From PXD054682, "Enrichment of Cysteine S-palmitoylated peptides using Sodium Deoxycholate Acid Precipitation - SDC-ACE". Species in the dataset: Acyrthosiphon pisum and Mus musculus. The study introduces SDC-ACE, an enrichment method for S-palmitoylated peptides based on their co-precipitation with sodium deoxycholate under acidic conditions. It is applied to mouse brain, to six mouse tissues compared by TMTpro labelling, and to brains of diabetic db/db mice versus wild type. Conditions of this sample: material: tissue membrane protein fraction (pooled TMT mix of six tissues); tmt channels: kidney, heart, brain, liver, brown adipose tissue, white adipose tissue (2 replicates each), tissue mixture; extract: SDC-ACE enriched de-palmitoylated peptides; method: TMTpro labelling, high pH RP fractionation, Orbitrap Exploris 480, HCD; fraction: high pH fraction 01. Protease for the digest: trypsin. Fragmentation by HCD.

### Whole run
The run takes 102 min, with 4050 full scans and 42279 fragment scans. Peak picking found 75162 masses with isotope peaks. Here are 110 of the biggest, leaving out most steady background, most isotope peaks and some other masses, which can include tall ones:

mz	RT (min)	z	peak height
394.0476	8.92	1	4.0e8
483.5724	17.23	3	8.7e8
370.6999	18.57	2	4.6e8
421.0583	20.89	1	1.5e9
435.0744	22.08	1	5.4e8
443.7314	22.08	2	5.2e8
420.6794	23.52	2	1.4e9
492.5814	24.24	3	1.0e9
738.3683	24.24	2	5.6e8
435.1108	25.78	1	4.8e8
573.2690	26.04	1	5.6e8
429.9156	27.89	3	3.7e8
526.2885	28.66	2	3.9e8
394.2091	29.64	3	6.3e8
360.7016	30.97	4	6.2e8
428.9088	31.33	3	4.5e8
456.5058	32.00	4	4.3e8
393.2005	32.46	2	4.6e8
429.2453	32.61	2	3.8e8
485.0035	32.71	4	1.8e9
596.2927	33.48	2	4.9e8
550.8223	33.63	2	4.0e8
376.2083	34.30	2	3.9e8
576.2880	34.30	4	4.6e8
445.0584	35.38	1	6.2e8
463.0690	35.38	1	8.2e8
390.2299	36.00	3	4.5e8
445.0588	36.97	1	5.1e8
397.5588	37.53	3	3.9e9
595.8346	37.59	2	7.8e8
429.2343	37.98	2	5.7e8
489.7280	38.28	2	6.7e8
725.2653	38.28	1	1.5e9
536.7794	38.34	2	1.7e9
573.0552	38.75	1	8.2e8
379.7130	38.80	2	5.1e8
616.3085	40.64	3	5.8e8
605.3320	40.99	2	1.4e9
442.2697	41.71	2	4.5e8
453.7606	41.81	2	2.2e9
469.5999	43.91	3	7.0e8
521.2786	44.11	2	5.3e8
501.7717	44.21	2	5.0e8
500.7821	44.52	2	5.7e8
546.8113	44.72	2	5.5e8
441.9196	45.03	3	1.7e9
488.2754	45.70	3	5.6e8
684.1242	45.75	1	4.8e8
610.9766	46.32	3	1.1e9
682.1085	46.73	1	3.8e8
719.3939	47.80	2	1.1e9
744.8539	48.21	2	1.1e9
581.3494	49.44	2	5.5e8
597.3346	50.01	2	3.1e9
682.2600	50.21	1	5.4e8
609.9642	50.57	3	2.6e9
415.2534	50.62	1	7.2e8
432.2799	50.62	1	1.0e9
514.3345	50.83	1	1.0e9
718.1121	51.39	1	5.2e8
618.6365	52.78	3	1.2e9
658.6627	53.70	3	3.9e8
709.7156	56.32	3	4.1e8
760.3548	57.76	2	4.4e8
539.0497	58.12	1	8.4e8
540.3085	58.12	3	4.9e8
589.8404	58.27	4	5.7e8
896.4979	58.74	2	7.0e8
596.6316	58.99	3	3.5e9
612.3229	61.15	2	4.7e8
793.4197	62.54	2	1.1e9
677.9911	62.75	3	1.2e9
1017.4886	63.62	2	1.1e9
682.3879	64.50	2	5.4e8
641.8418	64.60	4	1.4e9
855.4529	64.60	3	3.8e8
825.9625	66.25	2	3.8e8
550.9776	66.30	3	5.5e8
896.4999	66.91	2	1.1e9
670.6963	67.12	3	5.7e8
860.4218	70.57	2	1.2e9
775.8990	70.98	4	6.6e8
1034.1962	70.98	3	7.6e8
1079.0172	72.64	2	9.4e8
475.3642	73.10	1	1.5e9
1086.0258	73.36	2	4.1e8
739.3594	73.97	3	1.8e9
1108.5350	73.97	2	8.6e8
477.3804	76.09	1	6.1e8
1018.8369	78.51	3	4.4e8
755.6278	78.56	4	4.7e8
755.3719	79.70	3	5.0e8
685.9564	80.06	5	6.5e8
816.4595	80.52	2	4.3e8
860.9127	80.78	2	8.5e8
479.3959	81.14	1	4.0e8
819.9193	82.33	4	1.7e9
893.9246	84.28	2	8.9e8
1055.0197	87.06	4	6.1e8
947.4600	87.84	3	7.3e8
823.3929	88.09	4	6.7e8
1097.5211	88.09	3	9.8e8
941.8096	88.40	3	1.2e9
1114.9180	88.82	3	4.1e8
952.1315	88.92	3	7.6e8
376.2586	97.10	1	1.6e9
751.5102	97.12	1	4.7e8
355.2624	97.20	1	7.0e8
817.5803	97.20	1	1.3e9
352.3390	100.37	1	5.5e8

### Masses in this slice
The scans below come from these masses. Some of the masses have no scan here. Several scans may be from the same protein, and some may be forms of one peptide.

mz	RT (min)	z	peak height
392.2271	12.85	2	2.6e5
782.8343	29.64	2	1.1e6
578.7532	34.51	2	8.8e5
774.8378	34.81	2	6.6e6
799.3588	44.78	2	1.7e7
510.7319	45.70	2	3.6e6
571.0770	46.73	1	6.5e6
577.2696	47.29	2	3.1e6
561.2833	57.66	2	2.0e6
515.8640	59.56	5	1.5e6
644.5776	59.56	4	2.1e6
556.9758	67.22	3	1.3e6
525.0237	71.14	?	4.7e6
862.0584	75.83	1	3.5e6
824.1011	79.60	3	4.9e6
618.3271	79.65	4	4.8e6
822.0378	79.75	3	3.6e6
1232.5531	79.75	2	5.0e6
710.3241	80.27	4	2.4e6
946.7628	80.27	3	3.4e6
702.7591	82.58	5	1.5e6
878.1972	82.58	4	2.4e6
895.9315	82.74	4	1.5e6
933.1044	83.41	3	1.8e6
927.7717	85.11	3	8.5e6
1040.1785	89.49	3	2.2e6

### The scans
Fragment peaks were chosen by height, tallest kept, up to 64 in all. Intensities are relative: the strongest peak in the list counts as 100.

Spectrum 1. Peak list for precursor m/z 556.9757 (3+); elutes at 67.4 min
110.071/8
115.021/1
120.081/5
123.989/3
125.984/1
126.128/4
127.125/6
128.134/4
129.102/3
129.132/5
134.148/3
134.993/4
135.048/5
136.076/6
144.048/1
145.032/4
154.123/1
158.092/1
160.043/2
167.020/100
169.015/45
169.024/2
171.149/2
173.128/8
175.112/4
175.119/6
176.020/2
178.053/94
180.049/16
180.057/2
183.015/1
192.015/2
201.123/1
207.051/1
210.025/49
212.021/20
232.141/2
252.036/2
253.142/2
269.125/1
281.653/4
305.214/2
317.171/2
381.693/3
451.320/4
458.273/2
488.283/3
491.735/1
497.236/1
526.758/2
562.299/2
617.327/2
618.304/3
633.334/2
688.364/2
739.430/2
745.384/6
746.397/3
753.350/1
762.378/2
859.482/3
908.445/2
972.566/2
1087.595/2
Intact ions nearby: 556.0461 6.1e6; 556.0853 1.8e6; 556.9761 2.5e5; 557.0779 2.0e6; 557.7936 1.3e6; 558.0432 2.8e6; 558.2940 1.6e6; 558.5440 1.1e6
Assigned peaks: 158.092 [y(1)-NH3], 173.128 [a(2)], 175.119 [y(1)], 201.123 [b(2)], 458.273 [y(4)], 618.304 [y(5)], 746.397 [y(6)], 859.482 [y(7)], 972.566 [y(8)], 1087.595 [y(9)]
Peptide call: TVPNGLDILKC(+57.02)PVSR, 90%
Source protein: Glycogen debranching enzyme (Agl, F8VPN4)

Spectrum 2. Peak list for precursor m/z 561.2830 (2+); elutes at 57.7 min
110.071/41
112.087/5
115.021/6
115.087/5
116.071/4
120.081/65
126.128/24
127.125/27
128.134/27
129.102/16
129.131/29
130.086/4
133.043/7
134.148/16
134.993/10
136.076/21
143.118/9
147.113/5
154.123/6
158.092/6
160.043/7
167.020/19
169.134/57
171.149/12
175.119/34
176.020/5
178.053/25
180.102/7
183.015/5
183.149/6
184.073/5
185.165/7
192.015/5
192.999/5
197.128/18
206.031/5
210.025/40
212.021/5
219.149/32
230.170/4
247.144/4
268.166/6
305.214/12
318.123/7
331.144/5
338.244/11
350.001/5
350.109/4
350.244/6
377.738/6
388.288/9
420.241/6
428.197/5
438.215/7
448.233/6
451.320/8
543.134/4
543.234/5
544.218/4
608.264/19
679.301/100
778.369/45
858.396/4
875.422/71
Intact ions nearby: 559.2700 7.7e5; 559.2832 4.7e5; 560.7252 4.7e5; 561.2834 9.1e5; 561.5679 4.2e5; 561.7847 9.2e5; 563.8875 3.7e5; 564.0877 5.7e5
Assigned peaks: 112.087 [immonium R-NH3], 120.081 [immonium F], 133.043 [immonium C(cam)], 158.092 [y(1)-NH3], 169.134 [int. VP-CO], 175.119 [y(1)], 197.128 [int. VP], 219.149 [a(2)], 247.144 [b(2)], 268.166 [int. PVA], 318.123 [y(2)-NH3], 331.144 [int. VAC(+57.02)], 428.197 [int. PVAC(+57.02)], 438.215 [y(7)(2+)], 448.233 [y(3)], 608.264 [y(4)], 679.301 [y(5)], 778.369 [y(6)], 858.396 [y(7)-NH3], 875.422 [y(7)]
Peptide call: FVPVAC(+57.02)IC(+57.02)R, 99%
Source protein: Arf-GAP with Rho-GAP domain, ANK repeat and PH domain-containing protein 1 (Arap1, Q4LDD4)

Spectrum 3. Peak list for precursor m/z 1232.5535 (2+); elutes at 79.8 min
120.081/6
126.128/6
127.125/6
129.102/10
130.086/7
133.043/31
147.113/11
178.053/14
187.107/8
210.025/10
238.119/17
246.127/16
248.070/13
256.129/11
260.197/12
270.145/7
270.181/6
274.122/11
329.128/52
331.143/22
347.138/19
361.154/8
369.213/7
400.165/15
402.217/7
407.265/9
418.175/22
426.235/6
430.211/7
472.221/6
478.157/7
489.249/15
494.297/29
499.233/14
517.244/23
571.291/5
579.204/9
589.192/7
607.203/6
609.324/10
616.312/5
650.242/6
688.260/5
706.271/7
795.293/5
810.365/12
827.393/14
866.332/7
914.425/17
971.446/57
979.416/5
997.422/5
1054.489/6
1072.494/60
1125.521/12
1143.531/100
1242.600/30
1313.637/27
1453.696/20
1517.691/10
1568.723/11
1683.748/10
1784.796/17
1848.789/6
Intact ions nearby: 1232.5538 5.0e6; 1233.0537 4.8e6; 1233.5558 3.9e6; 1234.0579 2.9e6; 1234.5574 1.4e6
Assigned peaks: 120.081 [immonium F], 129.102 [y(1)-H2O], 130.086 [y(1)-NH3], 133.043 [immonium C(cam)], 147.113 [y(1)], 187.107 [b(2)], 246.127 [int. C(+57.02)L-CO], 248.070 [int. SC(+57.02)], 260.197 [y(2)], 270.181 [int. LGV], 274.122 [int. C(+57.02)L], 329.128 [b(3)-H2O], 331.143 [int. C(+57.02)LG], 347.138 [b(3)], 361.154 [int. SC(+57.02)L], 407.265 [y(3)], 418.175 [int. SC(+57.02)LG], 430.211 [int. C(+57.02)LGV], 478.157 [int. GSW(+31.99)D], 489.249 [a(5)], 494.297 [y(4)], 499.233 [b(5)-H2O], 517.244 [b(5)], 609.324 [y(5)], 616.312 [b(6)], 810.365 [y(6)-NH3], 827.393 [y(6)], 914.425 [y(7)], 971.446 [y(8)], 1054.489 [y(9)-H2O], 1072.494 [y(9)], 1125.521 [y(10)-H2O], 1143.531 [y(10)], 1242.600 [y(11)], 1313.637 [y(12)], 1453.696 [y(14)-CH4SO], 1517.691 [y(14)], 1568.723 [y(15)-CH4SO], 1683.748 [y(16)-CH4SO], 1784.796 [y(17)-CH4SO], 1848.789 [y(17)]
Peptide call: VSC(+57.02)LGVTDDGM(+15.99)AVATGSW(+31.99)DSFLK, 90%
Source protein: Guanine nucleotide-binding protein G(I)/G(S)/G(T) subunit beta-2 (Gnb2, P62880) (or a close relative)

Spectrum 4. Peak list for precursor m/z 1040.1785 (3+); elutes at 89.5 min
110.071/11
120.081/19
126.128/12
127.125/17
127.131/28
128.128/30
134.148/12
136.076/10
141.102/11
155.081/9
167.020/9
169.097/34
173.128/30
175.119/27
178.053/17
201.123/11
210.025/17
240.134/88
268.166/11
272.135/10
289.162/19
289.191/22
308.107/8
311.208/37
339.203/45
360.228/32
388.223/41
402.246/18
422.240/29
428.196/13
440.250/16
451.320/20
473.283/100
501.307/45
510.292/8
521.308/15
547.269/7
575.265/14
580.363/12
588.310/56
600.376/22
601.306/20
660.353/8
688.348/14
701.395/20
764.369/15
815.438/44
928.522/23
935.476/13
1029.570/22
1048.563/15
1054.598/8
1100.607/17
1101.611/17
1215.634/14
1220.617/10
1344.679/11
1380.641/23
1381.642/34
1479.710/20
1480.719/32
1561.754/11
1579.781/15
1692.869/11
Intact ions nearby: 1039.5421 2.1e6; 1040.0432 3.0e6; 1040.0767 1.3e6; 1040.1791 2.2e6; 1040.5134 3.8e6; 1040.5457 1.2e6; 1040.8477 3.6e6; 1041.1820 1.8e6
Assigned peaks: 120.081 [immonium F], 173.128 [a(2)], 175.119 [y(1)], 201.123 [b(2)], 240.134 [int. PAA], 268.166 [int. VPA], 272.135 [y(2)-NH3], 289.162 [y(2)], 339.203 [int. VPAA], 402.246 [y(3)], 422.240 [b(5)-H2O], 428.196 [int. PGIC(+57.02)], 440.250 [b(5)], 473.283 [y(4)], 521.308 [b(6)-H2O], 575.265 [int. PGIC(+57.02)F], 588.310 [y(5)], 688.348 [int. PGIC(+57.02)FL], 701.395 [y(6)], 815.438 [y(7)], 928.522 [y(8)], 1029.570 [y(9)], 1100.607 [y(10)], 1101.611 [y(10) isotope], 1215.634 [y(11)], 1344.679 [y(12)]
Peptide call: TVPAAVPGIC(+57.02)FLSGGMSEEDATLNLN(+0.98)AINR, 90%
Source protein: Fructose-bisphosphate aldolase B (Aldob, Q91Y97)

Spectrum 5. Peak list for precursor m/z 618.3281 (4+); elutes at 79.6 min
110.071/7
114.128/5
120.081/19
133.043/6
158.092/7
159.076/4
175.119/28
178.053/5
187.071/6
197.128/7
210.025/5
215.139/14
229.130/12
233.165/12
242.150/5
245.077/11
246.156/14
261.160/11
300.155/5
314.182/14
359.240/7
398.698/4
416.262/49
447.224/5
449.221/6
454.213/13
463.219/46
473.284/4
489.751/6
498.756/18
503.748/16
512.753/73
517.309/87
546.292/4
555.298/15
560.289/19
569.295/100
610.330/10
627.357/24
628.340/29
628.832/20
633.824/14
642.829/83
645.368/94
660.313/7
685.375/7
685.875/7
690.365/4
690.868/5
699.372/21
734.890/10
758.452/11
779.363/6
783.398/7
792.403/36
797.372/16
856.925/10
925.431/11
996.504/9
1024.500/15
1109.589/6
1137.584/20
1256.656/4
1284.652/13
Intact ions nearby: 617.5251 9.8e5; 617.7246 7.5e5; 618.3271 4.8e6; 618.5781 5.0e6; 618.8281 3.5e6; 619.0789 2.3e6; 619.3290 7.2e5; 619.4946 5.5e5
Assigned peaks: 110.071 [immonium H], 120.081 [immonium F], 133.043 [immonium C(cam)], 158.092 [y(1)-NH3], 159.076 [int. TG], 175.119 [y(1)], 187.071 [int. AD], 215.139 [a(2)], 229.130 [y(2)-NH3], 233.165 [int. LF-CO], 242.150 [int. IQ], 245.077 [int. DE], 246.156 [y(2)], 261.160 [int. LF], 300.155 [int. IAD], 314.182 [y(6)-H2O(2+)], 359.240 [y(3)], 416.262 [y(4)], 447.224 [int. FIAD], 454.213 [b(7)-H2O(2+)], 463.219 [b(7)(2+)], 503.748 [b(8)-H2O(2+)], 512.753 [b(8)(2+)], 517.309 [y(5)], 560.289 [b(9)-H2O(2+)], 569.295 [b(9)(2+)], 627.357 [y(6)-H2O], 628.340 [y(6)-NH3], 633.824 [b(10)-H2O(2+)], 642.829 [b(10)(2+)], 645.368 [y(6)], 660.313 [b(5)], 690.365 [b(11)-H2O(2+)], 690.868 [b(11)-H2O(2+) isotope], 699.372 [b(11)(2+)], 734.890 [b(12)(2+)], 758.452 [y(7)], 779.363 [b(6)-H2O], 783.398 [b(13)-H2O(2+)], 792.403 [b(13)(2+)], 797.372 [b(6)], 856.925 [b(14)(2+)], 925.431 [b(7)], 996.504 [a(8)], 1024.500 [b(8)], 1109.589 [a(9)], 1137.584 [b(9)], 1256.656 [a(10)], 1284.652 [b(10)]
Peptide call: ELC(+57.02)TRHQVLFIADEIQTGLAR, 99%
Source protein: Ornithine aminotransferase, mitochondrial (Oat, P29758)

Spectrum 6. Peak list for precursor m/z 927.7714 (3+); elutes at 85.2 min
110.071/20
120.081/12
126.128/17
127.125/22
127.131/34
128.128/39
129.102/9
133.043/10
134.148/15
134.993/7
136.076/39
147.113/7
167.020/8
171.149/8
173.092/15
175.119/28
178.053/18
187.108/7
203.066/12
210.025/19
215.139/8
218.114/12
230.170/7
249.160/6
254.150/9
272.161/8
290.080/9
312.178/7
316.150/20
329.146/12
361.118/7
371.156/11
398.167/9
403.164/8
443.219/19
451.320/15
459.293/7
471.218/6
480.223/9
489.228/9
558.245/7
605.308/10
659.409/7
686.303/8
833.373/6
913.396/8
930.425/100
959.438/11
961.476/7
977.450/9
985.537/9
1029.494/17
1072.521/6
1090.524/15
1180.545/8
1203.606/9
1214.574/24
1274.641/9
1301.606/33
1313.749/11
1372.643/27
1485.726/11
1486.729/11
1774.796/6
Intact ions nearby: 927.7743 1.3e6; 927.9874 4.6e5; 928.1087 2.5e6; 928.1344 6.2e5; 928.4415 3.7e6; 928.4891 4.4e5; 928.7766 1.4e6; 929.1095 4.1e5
Assigned peaks: 110.071 [immonium H], 120.081 [immonium F], 133.043 [immonium C(cam)], 136.076 [immonium Y], 173.092 [int. TA], 175.119 [y(1)], 187.108 [int. SV], 203.066 [b(2)], 215.139 [int. IT], 254.150 [int. GIT-H2O], 272.161 [int. GIT], 290.080 [int. C(+57.02)E], 312.178 [y(2)], 316.150 [b(3)], 361.118 [int. AC(+57.02)E], 403.164 [int. C(+57.02)EL], 443.219 [y(3)], 558.245 [y(4)], 686.303 [y(5)], 833.373 [y(6)], 913.396 [y(7)-NH3], 930.425 [y(7)], 1029.494 [y(8)], 1214.574 [y(10)], 1301.606 [y(11)], 1372.643 [y(12)], 1485.726 [y(13)], 1486.729 [y(13) isotope], 1774.796 [y(15)]
Peptide call: SDIYSVGITAC(+57.02)ELASGQVPFQDMHR, 99%
Source protein: STE20-related kinase adapter protein beta (Stradb, Q8K4T3)

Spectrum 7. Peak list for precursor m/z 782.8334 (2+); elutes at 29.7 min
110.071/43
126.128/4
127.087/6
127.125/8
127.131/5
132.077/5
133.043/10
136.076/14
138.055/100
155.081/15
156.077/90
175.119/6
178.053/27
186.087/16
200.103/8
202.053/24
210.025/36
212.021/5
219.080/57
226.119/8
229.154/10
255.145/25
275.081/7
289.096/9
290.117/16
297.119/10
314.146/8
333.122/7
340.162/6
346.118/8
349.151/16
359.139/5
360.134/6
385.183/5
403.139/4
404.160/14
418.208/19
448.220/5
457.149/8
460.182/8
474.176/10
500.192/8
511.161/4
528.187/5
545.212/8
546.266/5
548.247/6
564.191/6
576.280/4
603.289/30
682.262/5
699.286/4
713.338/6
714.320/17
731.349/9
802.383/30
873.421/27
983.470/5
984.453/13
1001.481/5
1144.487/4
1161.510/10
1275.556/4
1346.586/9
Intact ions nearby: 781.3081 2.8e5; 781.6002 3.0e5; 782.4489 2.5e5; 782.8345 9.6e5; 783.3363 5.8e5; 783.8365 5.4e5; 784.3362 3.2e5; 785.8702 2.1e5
Assigned peaks: 110.071 [immonium H], 133.043 [immonium C(cam)], 136.076 [immonium Y], 155.081 [b(2)-CH4SO], 156.077 [y(1)], 186.087 [int. AN], 200.103 [int. QA], 219.080 [b(2)], 226.119 [b(3)-CH4SO], 255.145 [y(2)], 275.081 [int. NC(+57.02)], 289.096 [int. C(+57.02)Q], 290.117 [b(3)], 314.146 [int. QGQ], 333.122 [int. M(+15.99)AN], 340.162 [b(4)-CH4SO], 346.118 [int. ANC(+57.02)], 349.151 [int. GQY], 360.134 [int. C(+57.02)QA], 385.183 [int. AQGQ], 403.139 [int. NC(+57.02)Q], 404.160 [b(4)], 418.208 [y(3)], 448.220 [int. GQYV], 474.176 [int. ANC(+57.02)Q], 500.192 [b(5)-CH4SO], 546.266 [y(4)], 564.191 [b(5)], 603.289 [y(5)], 699.286 [b(7)-CH4SO], 714.320 [y(6)-NH3], 731.349 [y(6)], 802.383 [y(7)], 873.421 [y(8)], 984.453 [y(9)-NH3], 1001.481 [y(9)], 1144.487 [y(10)-NH3], 1161.510 [y(10)], 1275.556 [y(11)], 1346.586 [y(12)]
Peptide call: AM(+15.99)ANC(+57.02)QAAQGQYVH, 99%
Source protein: Fructose-bisphosphate aldolase B (Aldob, Q91Y97)

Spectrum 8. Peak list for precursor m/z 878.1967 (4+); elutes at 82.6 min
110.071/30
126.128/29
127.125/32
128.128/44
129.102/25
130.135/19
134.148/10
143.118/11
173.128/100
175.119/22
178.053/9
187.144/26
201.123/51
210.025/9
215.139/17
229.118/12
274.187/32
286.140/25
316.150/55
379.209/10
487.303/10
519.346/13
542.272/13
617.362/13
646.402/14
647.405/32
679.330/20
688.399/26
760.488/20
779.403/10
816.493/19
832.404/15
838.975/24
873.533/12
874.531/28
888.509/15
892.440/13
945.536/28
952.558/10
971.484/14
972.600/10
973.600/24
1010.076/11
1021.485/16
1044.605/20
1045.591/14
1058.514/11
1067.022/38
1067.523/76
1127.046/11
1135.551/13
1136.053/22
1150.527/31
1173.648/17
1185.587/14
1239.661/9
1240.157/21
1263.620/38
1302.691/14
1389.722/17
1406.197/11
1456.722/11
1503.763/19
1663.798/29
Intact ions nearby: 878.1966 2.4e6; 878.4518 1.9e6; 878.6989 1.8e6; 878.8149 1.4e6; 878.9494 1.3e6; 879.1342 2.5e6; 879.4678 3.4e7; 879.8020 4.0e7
Assigned peaks: 110.071 [immonium H], 173.128 [a(2)], 175.119 [y(1)], 201.123 [b(2)], 286.140 [int. DLG], 316.150 [b(3)], 379.209 [y(3)], 542.272 [y(4)], 679.330 [y(5)], 892.440 [y(7)], 1021.485 [y(8)], 1058.514 [y(19)-NH3(2+)], 1067.022 [y(19)(2+)], 1067.523 [y(19)(2+) isotope], 1127.046 [y(20)-NH3(2+)], 1135.551 [y(20)(2+)], 1136.053 [y(20)(2+) isotope], 1150.527 [y(9)], 1263.620 [y(10)], 1503.763 [y(28)-H2O(2+)]
Peptide call: TVDLGLTGDLGVVHPSLGDSANKLEENVHYFGR, 90%
Source protein: Complex I assembly factor ACAD9, mitochondrial (Acad9, Q8JZN5)

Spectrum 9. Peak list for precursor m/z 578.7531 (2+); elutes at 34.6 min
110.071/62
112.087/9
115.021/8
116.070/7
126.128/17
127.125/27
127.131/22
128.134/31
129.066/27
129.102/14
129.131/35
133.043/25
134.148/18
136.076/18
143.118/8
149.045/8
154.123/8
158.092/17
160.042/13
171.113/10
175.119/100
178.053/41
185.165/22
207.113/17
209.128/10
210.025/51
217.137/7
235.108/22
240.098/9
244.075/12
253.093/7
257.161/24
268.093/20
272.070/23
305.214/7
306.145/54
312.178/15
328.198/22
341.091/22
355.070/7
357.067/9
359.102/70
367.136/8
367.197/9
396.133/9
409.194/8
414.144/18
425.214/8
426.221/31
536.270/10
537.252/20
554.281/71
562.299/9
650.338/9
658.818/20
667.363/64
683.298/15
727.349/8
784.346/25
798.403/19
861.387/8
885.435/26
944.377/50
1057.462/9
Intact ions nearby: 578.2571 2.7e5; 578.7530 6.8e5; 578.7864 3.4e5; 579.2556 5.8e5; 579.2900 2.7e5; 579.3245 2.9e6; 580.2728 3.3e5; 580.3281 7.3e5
Assigned peaks: 110.071 [immonium H], 112.087 [immonium R-NH3], 133.043 [immonium C(cam)], 158.092 [y(1)-NH3], 175.119 [y(1)], 244.075 [a(2)], 272.070 [b(2)], 312.178 [y(2)], 341.091 [b(3)-H2O], 359.102 [b(3)], 409.194 [y(3)-NH3], 426.221 [y(3)], 536.270 [y(4)-H2O], 537.252 [y(4)-NH3], 554.281 [y(4)], 650.338 [y(5)-NH3], 667.363 [y(5)], 798.403 [y(6)], 885.435 [y(7)]
Peptide call: (-17.03)-QC(+57.02)SMIQNHR, 99%
Source protein: Leucine-rich repeat transmembrane neuronal protein 2 (Lrrtm2, Q8BGA3)

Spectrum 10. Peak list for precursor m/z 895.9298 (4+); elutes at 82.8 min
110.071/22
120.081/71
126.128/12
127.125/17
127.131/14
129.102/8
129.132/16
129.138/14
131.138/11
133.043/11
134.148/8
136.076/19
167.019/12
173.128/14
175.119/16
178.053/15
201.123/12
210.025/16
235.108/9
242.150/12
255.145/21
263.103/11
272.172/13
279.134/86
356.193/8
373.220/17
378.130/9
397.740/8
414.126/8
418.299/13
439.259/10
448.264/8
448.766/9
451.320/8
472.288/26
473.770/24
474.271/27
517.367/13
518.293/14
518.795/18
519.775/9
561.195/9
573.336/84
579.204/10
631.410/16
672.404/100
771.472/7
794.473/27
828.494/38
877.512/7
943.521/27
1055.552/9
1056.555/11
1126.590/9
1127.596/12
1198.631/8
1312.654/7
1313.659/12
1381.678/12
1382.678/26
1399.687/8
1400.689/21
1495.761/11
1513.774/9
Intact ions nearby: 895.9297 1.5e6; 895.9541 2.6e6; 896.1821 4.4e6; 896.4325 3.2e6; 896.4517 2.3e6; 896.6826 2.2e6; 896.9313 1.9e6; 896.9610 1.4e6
Assigned peaks: 110.071 [immonium H], 120.081 [immonium F], 133.043 [immonium C(cam)], 173.128 [int. SI-CO], 175.119 [y(1)], 201.123 [int. SI], 235.108 [a(2)], 242.150 [int. IQ], 255.145 [y(2)-NH3], 263.103 [b(2)], 272.172 [y(2)], 356.193 [y(3)-NH3], 373.220 [y(3)], 378.130 [b(3)], 472.288 [y(4)], 561.195 [b(5)-H2O], 573.336 [y(5)], 579.204 [b(5)], 672.404 [y(6)], 771.472 [y(7)], 828.494 [y(8)], 943.521 [y(9)], 1056.555 [y(10)-H2O]
Peptide call: FDDNSIQLFGPGIQPHHC(+57.02)DLTNMDGVVTVTPR, 90%
Source protein: Afadin (Afdn, Q9QZQ1)

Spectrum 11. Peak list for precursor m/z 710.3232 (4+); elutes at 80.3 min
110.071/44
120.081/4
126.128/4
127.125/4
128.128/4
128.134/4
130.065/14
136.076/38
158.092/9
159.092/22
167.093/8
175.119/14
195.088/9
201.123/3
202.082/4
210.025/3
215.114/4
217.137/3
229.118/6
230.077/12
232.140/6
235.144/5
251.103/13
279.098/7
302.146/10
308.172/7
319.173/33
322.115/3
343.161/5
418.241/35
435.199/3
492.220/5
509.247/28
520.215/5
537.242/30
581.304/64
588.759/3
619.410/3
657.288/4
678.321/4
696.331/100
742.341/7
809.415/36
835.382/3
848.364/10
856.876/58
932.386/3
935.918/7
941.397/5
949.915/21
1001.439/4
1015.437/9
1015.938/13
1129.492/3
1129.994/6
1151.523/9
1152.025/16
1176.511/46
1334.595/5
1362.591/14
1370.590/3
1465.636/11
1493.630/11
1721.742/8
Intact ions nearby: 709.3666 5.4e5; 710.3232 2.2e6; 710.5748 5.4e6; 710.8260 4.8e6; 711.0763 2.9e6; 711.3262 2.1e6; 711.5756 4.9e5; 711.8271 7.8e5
Assigned peaks: 110.071 [immonium H], 120.081 [immonium F], 136.076 [immonium Y], 158.092 [y(1)-NH3], 159.092 [immonium W], 167.093 [int. GH-CO], 175.119 [y(1)], 195.088 [int. GH], 201.123 [int. DL-CO], 202.082 [a(2)], 215.114 [y(2)-NH3], 229.118 [int. DL], 230.077 [b(2)], 232.140 [y(2)], 251.103 [int. DY-CO], 279.098 [int. DY], 302.146 [y(3)-NH3], 308.172 [int. LGH], 319.173 [y(3)], 343.161 [b(3)], 418.241 [y(4)], 509.247 [a(5)], 520.215 [b(5)-NH3], 537.242 [b(5)], 581.304 [y(5)], 678.321 [y(6)-H2O], 696.331 [y(6)], 809.415 [y(7)], 848.364 [b(15)-NH3(2+)], 856.876 [b(15)(2+)], 941.397 [b(8)], 949.915 [b(16)(2+)], 1015.437 [b(17)(2+)], 1015.938 [b(17)(2+) isotope], 1129.492 [b(19)(2+)], 1129.994 [b(19)(2+) isotope], 1151.523 [y(19)(2+)], 1152.025 [y(19)(2+) isotope]
Peptide call: NDLGHPFC(+57.02)ENLRSGDWMIDYVSGR, 99%
Source protein: Glycogen debranching enzyme (Agl, F8VPN4)

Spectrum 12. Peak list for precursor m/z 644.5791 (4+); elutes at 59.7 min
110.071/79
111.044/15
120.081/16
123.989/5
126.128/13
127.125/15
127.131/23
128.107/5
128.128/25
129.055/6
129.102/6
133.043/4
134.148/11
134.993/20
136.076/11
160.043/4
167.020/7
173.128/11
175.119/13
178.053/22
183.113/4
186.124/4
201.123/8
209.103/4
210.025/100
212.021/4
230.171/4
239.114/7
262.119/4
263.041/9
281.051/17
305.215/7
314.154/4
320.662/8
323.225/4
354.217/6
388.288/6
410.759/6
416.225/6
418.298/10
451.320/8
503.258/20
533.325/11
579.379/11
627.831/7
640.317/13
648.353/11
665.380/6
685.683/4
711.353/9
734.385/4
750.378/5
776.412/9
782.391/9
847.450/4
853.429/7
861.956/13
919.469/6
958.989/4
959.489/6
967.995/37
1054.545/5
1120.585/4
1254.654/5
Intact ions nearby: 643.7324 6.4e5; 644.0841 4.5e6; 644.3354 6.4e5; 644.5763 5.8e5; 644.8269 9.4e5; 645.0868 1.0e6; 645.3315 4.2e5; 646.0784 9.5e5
Assigned peaks: 110.071 [immonium H], 120.081 [immonium F], 173.128 [a(2)], 175.119 [y(1)], 183.113 [b(2)-H2O], 201.123 [b(2)], 314.154 [b(3)-H2O], 320.662 [y(6)(2+)], 416.225 [y(4)], 503.258 [y(5)], 640.317 [y(6)], 711.353 [y(7)], 782.391 [y(8)], 853.429 [y(9)], 861.956 [y(17)(2+)], 919.469 [y(18)(2+)], 958.989 [y(19)-H2O(2+)], 959.489 [b(19)-H2O(2+)], 967.995 [y(19)(2+)], 1120.585 [y(12)]
Peptide call: VTMATHPDGFRLEGPLAAAHSSGPR, 99%
Source protein: Aspartate dehydrogenase domain-containing protein (Aspdh, Q9DCQ2)

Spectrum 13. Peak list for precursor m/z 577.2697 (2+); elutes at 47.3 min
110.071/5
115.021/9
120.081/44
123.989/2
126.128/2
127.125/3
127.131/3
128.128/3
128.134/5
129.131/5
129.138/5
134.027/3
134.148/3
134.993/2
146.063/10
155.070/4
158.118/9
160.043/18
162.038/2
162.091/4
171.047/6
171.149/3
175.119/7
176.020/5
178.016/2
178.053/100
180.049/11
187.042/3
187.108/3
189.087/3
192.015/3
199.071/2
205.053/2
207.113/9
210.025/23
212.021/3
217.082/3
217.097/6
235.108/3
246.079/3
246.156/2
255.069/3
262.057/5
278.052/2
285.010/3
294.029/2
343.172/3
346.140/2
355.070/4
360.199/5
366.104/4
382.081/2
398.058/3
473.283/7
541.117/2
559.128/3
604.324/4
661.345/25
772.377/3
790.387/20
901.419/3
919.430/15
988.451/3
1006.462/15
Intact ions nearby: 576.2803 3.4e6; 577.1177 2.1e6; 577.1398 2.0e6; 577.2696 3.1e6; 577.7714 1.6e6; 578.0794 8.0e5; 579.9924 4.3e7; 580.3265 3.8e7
Assigned peaks: 120.081 [immonium F], 175.119 [y(1)], 207.113 [a(2)], 217.097 [b(2)-H2O], 235.108 [b(2)], 246.156 [y(2)], 343.172 [y(3)-NH3], 346.140 [b(3)-H2O], 360.199 [y(3)], 473.283 [y(4)], 604.324 [y(5)], 661.345 [y(6)], 772.377 [y(7)-H2O], 790.387 [y(7)], 901.419 [y(8)-H2O], 919.430 [y(8)], 988.451 [y(9)-H2O], 1006.462 [y(9)]
Peptide call: FSEEGMINAR, 99%
Source protein: Teneurin-2 (Tenm2, Q9WTS5)

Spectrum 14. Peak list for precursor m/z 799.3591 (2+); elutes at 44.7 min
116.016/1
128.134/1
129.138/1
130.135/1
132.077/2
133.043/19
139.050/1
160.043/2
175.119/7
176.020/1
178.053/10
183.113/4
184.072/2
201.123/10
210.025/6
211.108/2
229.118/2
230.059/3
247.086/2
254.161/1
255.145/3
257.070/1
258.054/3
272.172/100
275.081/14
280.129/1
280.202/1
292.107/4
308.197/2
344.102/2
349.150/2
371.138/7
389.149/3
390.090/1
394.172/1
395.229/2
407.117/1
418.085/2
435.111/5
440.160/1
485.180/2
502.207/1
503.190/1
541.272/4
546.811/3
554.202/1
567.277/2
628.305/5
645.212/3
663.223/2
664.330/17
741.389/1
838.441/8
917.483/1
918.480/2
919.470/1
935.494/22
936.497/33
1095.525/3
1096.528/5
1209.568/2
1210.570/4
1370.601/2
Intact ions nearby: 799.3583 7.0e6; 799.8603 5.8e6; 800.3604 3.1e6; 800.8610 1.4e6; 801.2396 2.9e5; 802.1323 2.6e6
Assigned peaks: 133.043 [immonium C(cam)], 175.119 [y(1)], 201.123 [a(2)], 211.108 [b(2)-H2O], 229.118 [b(2)], 247.086 [int. C(+57.02)N-CO], 254.161 [y(2)-H2O], 255.145 [y(2)-NH3], 272.172 [y(2)], 275.081 [int. C(+57.02)N], 308.197 [int. PPL], 371.138 [b(3)-H2O], 389.149 [b(3)], 395.229 [int. PPLS], 435.111 [int. C(+57.02)NC(+57.02)], 485.180 [b(4)-H2O], 503.190 [b(4)], 541.272 [y(5)], 567.277 [int. PLSGPD], 628.305 [y(6)], 645.212 [b(5)-H2O], 663.223 [b(5)], 741.389 [y(7)], 838.441 [y(8)], 917.483 [y(9)-H2O], 935.494 [y(9)], 1095.525 [y(10)], 1209.568 [y(11)]
Peptide call: EVC(+57.02)NC(+57.02)PPLSGPDPR, 99%
Source protein: Metalloendopeptidase OMA1, mitochondrial (Oma1, Q9D8H7)

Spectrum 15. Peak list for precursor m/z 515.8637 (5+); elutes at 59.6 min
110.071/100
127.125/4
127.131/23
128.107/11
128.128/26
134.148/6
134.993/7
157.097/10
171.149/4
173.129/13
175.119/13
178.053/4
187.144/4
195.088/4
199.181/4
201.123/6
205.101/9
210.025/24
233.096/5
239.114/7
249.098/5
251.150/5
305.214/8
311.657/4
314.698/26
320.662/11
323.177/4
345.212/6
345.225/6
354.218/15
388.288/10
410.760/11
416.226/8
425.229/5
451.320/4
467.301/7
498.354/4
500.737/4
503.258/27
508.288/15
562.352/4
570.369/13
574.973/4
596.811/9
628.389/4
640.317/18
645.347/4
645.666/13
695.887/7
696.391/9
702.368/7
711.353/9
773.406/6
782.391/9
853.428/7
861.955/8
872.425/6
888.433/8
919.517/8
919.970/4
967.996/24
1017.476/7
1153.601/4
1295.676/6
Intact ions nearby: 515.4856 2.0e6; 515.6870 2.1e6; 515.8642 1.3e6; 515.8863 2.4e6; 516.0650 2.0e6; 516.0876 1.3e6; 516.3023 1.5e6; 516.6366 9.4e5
Same neutral mass as scan 12, at another charge and at about the same time. Recurring here: that scan's y(5), y(6), y(6)(2+), y(7), y(8), y(9), y(17)(2+) and y(19)(2+).
Assigned peaks: 110.071 [immonium H], 173.129 [a(2)], 175.119 [y(1)], 201.123 [b(2)], 205.101 [int. TM-CO], 233.096 [int. TM], 239.114 [int. TH], 311.657 [y(6)-H2O(2+)], 320.662 [y(6)(2+)], 416.226 [y(4)], 503.258 [y(5)], 574.973 [y(17)(3+)], 640.317 [y(6)], 645.666 [y(19)(3+)], 711.353 [y(7)], 782.391 [y(8)], 853.428 [y(9)], 861.955 [y(17)(2+)], 967.996 [y(19)(2+)]
Peptide call: VTMATHPDGFRLEGPLAAAHSSGPR, 90%
Source protein: Aspartate dehydrogenase domain-containing protein (Aspdh, Q9DCQ2)

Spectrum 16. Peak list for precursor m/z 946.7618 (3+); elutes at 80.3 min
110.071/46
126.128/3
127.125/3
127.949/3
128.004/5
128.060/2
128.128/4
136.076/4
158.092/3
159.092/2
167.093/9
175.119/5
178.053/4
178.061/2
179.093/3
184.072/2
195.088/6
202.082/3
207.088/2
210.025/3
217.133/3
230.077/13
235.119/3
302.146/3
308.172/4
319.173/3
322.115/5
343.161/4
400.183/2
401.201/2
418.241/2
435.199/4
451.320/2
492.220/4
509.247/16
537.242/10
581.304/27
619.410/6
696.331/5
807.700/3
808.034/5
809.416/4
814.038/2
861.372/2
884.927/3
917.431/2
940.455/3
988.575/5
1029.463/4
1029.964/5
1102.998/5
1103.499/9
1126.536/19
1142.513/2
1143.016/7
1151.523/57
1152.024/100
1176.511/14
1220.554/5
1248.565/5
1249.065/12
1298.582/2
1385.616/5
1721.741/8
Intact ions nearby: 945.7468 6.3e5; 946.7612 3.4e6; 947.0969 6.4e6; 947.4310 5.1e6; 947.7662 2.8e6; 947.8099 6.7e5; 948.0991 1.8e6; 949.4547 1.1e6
Same neutral mass as scan 11, in a different charge state and at about the same time. Shared peaks include scan 11's b(5), y(1), y(3), y(4), y(5), y(6), y(7) and y(19)(2+).
Assigned peaks: 110.071 [immonium H], 136.076 [immonium Y], 158.092 [y(1)-NH3], 159.092 [immonium W], 167.093 [int. GH-CO], 175.119 [y(1)], 195.088 [int. GH], 202.082 [a(2)], 230.077 [b(2)], 235.119 [int. HP], 302.146 [y(3)-NH3], 308.172 [int. LGH], 319.173 [y(3)], 343.161 [b(3)], 400.183 [b(4)], 418.241 [y(4)], 509.247 [a(5)], 537.242 [b(5)], 581.304 [y(5)], 696.331 [y(6)], 809.416 [y(7)], 884.927 [y(15)(2+)], 940.455 [y(8)], 1029.463 [y(17)(2+)], 1029.964 [y(17)(2+) isotope], 1102.998 [y(18)(2+)], 1103.499 [y(18)(2+) isotope], 1126.536 [y(9)], 1142.513 [y(19)-H2O(2+)], 1143.016 [y(19)-NH3(2+)], 1151.523 [y(19)(2+)], 1152.024 [y(19)(2+) isotope], 1248.565 [y(21)(2+)], 1249.065 [y(21)(2+) isotope], 1298.582 [y(11)], 1385.616 [y(12)]
Peptide call: NDLGHPFC(+57.02)ENLRSGDWMIDYVSGR, 99%
Source protein: Glycogen debranching enzyme (Agl, F8VPN4)

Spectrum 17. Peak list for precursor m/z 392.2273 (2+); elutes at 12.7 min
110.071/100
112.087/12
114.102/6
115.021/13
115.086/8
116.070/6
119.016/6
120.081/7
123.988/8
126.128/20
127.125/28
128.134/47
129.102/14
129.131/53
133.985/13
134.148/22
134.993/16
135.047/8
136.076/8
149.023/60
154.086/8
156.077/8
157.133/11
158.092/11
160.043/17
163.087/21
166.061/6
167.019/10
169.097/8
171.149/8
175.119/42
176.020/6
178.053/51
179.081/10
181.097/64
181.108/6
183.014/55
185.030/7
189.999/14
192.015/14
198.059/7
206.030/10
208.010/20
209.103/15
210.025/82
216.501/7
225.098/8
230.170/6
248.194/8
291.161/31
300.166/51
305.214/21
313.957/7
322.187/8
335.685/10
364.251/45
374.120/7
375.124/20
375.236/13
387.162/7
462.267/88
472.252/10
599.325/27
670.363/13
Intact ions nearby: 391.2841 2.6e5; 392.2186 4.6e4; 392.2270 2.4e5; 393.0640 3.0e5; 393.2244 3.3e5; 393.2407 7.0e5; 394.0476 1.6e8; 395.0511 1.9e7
Assigned peaks: 110.071 [immonium H], 112.087 [immonium R-NH3], 157.133 [a(2)], 158.092 [y(1)-NH3], 175.119 [y(1)], 291.161 [y(5)-H2O(2+)], 300.166 [y(5)(2+)], 322.187 [b(3)], 335.685 [y(6)(2+)], 375.236 [y(3)], 462.267 [y(4)], 599.325 [y(5)], 670.363 [y(6)]
Peptide call: LAHSVTR, 95%
Source protein: Bone morphogenetic protein receptor type-2 (Bmpr2, O35607)

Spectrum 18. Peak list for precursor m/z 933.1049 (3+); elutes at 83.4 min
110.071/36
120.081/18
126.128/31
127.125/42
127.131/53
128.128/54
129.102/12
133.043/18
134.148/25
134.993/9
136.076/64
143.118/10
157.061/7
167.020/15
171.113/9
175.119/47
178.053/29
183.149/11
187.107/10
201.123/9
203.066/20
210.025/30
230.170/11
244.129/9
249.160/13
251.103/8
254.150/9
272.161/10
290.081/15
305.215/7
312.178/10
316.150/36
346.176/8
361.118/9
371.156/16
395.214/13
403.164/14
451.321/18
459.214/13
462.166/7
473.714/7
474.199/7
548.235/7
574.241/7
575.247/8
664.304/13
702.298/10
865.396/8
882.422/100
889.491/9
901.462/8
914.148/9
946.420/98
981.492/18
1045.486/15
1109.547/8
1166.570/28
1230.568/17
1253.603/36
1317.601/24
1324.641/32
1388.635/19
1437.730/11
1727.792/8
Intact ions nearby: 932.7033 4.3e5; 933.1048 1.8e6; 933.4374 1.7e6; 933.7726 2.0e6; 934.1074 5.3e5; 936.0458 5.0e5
Compared with scan 6, the neutral mass is about 16.00 Da heavier. Shared peaks include that scan's b(2), b(3), y(1) and y(2). Moved by the same mass: that scan's y(3) to 459.214, y(4) to 574.241, y(5) to 702.298, y(7) to 946.420, y(8) to 1045.486.
Assigned peaks: 110.071 [immonium H], 120.081 [immonium F], 133.043 [immonium C(cam)], 136.076 [immonium Y], 175.119 [y(1)], 203.066 [b(2)], 244.129 [int. SVG], 254.150 [int. GIT-H2O], 272.161 [int. GIT], 312.178 [y(2)], 316.150 [b(3)], 361.118 [int. AC(+57.02)E], 395.214 [y(3)-CH4SO], 403.164 [int. C(+57.02)EL], 459.214 [y(3)], 462.166 [int. TAC(+57.02)E], 473.714 [y(7)(2+)], 474.199 [int. AC(+57.02)EL], 548.235 [b(5)-H2O], 574.241 [y(4)], 702.298 [y(5)], 882.422 [y(7)-CH4SO], 946.420 [y(7)], 981.492 [y(8)-CH4SO], 1045.486 [y(8)], 1109.547 [y(9)-CH4SO], 1166.570 [y(10)-CH4SO], 1230.568 [y(10)], 1253.603 [y(11)-CH4SO], 1317.601 [y(11)], 1324.641 [y(12)-CH4SO], 1388.635 [y(12)], 1437.730 [y(13)-CH4SO]
Peptide call: SDIYSVGITAC(+57.02)ELASGQVPFQDM(+15.99)HR, 99%
Source protein: STE20-related kinase adapter protein beta (Stradb, Q8K4T3)

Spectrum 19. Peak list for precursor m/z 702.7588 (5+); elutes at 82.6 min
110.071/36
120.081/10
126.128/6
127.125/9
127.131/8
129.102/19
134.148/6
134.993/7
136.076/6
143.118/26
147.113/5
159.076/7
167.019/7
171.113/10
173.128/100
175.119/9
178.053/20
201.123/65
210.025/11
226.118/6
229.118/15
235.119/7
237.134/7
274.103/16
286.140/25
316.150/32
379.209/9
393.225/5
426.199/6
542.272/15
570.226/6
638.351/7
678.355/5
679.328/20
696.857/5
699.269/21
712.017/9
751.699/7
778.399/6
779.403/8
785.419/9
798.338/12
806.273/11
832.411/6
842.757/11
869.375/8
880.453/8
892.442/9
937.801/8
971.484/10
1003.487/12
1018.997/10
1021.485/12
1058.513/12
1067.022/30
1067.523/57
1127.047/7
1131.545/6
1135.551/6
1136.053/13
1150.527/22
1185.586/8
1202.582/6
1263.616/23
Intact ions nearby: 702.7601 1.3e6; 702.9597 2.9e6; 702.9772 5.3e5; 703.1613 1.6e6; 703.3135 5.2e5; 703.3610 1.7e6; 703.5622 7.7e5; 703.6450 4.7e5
Same neutral mass as scan 8, at another charge and at about the same time. The peaks in common include that scan's y(4), y(5), y(7), y(8), y(9), y(10), y(19)(2+) and y(20)(2+).
Assigned peaks: 110.071 [immonium H], 120.081 [immonium F], 136.076 [immonium Y], 143.118 [int. LG-CO], 159.076 [int. TG], 171.113 [int. LG], 173.128 [a(2)], 175.119 [y(1)], 201.123 [b(2)], 229.118 [int. DL], 235.119 [int. HP], 237.134 [int. VH], 274.103 [int. TGD], 286.140 [int. DLG], 316.150 [b(3)], 379.209 [y(3)], 393.225 [int. GVVH], 542.272 [y(4)], 679.328 [y(5)], 778.399 [y(6)], 832.411 [y(14)(2+)], 892.442 [y(7)], 1021.485 [y(8)], 1058.513 [y(19)-NH3(2+)], 1067.022 [y(19)(2+)], 1067.523 [y(19)(2+) isotope], 1127.047 [y(20)-NH3(2+)], 1135.551 [y(20)(2+)], 1136.053 [y(20)(2+) isotope], 1150.527 [y(9)], 1263.616 [y(10)]
Peptide call: TVDLGLTGDLGVVHPSLGDSANKLEENVHYFGR, 90%
Source protein: Complex I assembly factor ACAD9, mitochondrial (Acad9, Q8JZN5)

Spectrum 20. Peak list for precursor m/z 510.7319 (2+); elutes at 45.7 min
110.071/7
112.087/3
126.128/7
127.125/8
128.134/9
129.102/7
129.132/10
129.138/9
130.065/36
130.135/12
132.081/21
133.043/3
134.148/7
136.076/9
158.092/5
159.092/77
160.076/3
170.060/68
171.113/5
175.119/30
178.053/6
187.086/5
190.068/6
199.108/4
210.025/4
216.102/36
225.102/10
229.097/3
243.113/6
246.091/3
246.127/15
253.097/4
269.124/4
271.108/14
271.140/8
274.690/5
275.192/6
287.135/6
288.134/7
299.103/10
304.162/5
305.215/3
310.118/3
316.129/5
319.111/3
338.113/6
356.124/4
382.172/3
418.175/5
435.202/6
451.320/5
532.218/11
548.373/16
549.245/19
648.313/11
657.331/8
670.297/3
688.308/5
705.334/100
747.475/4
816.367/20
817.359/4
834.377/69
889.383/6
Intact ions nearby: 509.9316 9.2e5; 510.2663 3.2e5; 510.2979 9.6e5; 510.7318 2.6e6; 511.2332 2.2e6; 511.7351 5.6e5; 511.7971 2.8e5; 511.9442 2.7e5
Assigned peaks: 112.087 [immonium R-NH3], 158.092 [y(1)-NH3], 159.092 [immonium W], 175.119 [y(1)], 246.091 [int. NM], 271.140 [int. GVN], 287.135 [y(2)-NH3], 288.134 [a(2)], 304.162 [y(2)], 316.129 [b(2)], 418.175 [y(3)-NH3], 435.202 [y(3)], 532.218 [y(4)-NH3], 549.245 [y(4)], 648.313 [y(5)], 688.308 [y(6)-NH3], 705.334 [y(6)], 816.367 [y(7)-H2O], 817.359 [y(7)-NH3], 834.377 [y(7)]
Peptide call: WEGVNMER, 99%
Source protein: Electron transfer flavoprotein-ubiquinone oxidoreductase, mitochondrial (Etfdh, Q921G7)

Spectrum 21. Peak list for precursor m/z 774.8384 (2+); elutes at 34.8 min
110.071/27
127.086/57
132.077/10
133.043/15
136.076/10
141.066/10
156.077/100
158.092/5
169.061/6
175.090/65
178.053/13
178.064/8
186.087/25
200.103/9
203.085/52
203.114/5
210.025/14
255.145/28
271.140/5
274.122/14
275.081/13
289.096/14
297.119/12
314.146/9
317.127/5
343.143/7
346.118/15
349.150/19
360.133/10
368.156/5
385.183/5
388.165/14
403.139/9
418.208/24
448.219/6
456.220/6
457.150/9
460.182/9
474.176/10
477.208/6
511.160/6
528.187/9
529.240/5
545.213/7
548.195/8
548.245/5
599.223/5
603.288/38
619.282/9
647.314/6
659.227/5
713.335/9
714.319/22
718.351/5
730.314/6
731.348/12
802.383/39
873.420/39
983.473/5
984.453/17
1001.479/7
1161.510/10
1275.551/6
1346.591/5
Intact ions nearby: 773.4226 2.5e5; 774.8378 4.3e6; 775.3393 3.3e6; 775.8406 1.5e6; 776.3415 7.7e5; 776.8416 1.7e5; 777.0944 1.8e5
Against scan 7, the neutral mass is about 15.99 Da lighter. Shared peaks include scan 7's y(5), y(6), y(7), y(8), y(9), y(10), y(11) and y(12). Moved by the same mass: scan 7's b(2) to 203.085, b(3) to 274.122, b(4) to 388.165, b(5) to 548.195.
Assigned peaks: 110.071 [immonium H], 133.043 [immonium C(cam)], 136.076 [immonium Y], 156.077 [y(1)], 158.092 [int. AN-CO], 175.090 [a(2)], 186.087 [int. AN], 200.103 [int. QA], 203.085 [b(2)], 255.145 [y(2)], 271.140 [int. QAA], 274.122 [b(3)], 275.081 [int. NC(+57.02)], 289.096 [int. C(+57.02)Q], 314.146 [int. QGQ], 317.127 [int. MAN], 346.118 [int. ANC(+57.02)], 349.150 [int. GQY], 360.133 [int. C(+57.02)QA], 385.183 [int. AQGQ], 388.165 [b(4)], 403.139 [int. NC(+57.02)Q], 418.208 [y(3)], 448.219 [int. GQYV], 474.176 [int. ANC(+57.02)Q], 477.208 [int. QGQY], 529.240 [y(4)-NH3], 548.195 [b(5)], 603.288 [y(5)], 659.227 [b(6)-NH3], 714.319 [y(6)-NH3], 731.348 [y(6)], 802.383 [y(7)], 873.420 [y(8)], 984.453 [y(9)-NH3], 1001.479 [y(9)], 1161.510 [y(10)], 1275.551 [y(11)], 1346.591 [y(12)]
Peptide call: AMANC(+57.02)QAAQGQYVH, 99%
Source protein: Fructose-bisphosphate aldolase B (Aldob, Q91Y97)

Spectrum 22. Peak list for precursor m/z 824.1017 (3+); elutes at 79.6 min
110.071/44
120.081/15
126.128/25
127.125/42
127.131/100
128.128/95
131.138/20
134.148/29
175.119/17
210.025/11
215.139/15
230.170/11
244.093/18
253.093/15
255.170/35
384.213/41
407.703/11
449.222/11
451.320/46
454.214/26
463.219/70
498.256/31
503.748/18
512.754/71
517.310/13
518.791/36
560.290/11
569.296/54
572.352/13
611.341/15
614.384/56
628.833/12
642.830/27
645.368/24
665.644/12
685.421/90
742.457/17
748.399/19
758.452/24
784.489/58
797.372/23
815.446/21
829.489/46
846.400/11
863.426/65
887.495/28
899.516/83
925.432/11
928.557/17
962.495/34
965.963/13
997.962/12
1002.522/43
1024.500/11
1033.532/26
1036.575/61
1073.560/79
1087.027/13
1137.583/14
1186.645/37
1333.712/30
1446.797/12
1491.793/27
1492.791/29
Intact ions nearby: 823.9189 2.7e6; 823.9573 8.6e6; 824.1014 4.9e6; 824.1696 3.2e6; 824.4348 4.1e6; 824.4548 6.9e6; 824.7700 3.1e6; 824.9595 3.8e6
The same neutral mass as scan 5, at another charge and at about the same time. Recurring here: that scan's b(8)(2+), b(9), b(9)(2+), b(10)(2+), y(1), y(5), y(6) and y(7).
Assigned peaks: 110.071 [immonium H], 120.081 [immonium F], 175.119 [y(1)], 215.139 [a(2)], 454.214 [b(7)-H2O(2+)], 463.219 [b(7)(2+)], 503.748 [b(8)-H2O(2+)], 512.754 [b(8)(2+)], 517.310 [y(5)], 560.290 [b(9)-H2O(2+)], 569.296 [b(9)(2+)], 642.830 [b(10)(2+)], 645.368 [y(6)], 758.452 [y(7)], 797.372 [b(6)], 887.495 [y(8)], 925.432 [b(7)], 1002.522 [y(9)], 1024.500 [b(8)], 1073.560 [y(10)], 1137.583 [b(9)], 1186.645 [y(11)], 1333.712 [y(12)], 1446.797 [y(13)]
Peptide call: ELC(+57.02)TRHQVLFIADEIQTGLAR, 99%
Source protein: Ornithine aminotransferase, mitochondrial (Oat, P29758)

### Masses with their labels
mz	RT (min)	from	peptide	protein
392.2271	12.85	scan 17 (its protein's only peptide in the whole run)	LAHSVTR	Bmpr2 (rests on one peptide)
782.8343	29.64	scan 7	AM(+15.99)ANC(+57.02)QAAQGQYVH	Aldob
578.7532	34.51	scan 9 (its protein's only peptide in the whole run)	(-17.03)-QC(+57.02)SMIQNHR	Lrrtm2 (rests on one peptide)
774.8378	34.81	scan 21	AMANC(+57.02)QAAQGQYVH	Aldob
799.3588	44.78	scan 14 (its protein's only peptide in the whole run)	EVC(+57.02)NC(+57.02)PPLSGPDPR	Oma1 (rests on one peptide)
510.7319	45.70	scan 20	WEGVNMER	Etfdh
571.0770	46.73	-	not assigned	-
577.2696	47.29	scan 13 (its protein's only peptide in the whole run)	FSEEGMINAR	Tenm2 (rests on one peptide)
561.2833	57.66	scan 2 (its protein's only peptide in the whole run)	FVPVAC(+57.02)IC(+57.02)R	Arap1 (rests on one peptide)
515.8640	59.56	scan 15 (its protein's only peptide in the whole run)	VTMATHPDGFRLEGPLAAAHSSGPR	Aspdh (rests on one peptide)
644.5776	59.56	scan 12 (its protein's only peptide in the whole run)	VTMATHPDGFRLEGPLAAAHSSGPR	Aspdh (rests on one peptide)
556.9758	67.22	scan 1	TVPNGLDILKC(+57.02)PVSR	Agl
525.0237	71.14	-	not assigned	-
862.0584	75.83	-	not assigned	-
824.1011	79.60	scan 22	ELC(+57.02)TRHQVLFIADEIQTGLAR	Oat
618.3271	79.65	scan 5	ELC(+57.02)TRHQVLFIADEIQTGLAR	Oat
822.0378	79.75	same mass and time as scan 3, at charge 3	VSC(+57.02)LGVTDDGM(+15.99)AVATGSW(+31.99)DSFLK	Gnb2 (or a close relative)
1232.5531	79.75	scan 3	VSC(+57.02)LGVTDDGM(+15.99)AVATGSW(+31.99)DSFLK	Gnb2 (or a close relative)
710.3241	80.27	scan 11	NDLGHPFC(+57.02)ENLRSGDWMIDYVSGR	Agl
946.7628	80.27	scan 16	NDLGHPFC(+57.02)ENLRSGDWMIDYVSGR	Agl
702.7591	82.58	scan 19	TVDLGLTGDLGVVHPSLGDSANKLEENVHYFGR	Acad9
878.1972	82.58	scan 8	TVDLGLTGDLGVVHPSLGDSANKLEENVHYFGR	Acad9
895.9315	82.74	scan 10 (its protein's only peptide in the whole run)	FDDNSIQLFGPGIQPHHC(+57.02)DLTNMDGVVTVTPR	Afdn (rests on one peptide)
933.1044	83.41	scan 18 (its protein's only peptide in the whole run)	SDIYSVGITAC(+57.02)ELASGQVPFQDM(+15.99)HR	Stradb (rests on one peptide)
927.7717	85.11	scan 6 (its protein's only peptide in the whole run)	SDIYSVGITAC(+57.02)ELASGQVPFQDMHR	Stradb (rests on one peptide)
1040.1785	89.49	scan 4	TVPAAVPGIC(+57.02)FLSGGMSEEDATLNLN(+0.98)AINR	Aldob

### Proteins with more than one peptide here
- Scans 1, 11 and 16: 2 peptides of Glycogen debranching enzyme (Agl, F8VPN4). These scans cover residues 950-973 and 1167-1181 of its 1532 residues.
- Scans 4, 7 and 21: 2 peptides of Fructose-bisphosphate aldolase B (Aldob, Q91Y97). These scans cover residues 260-289 and 332-345 of its 364 residues.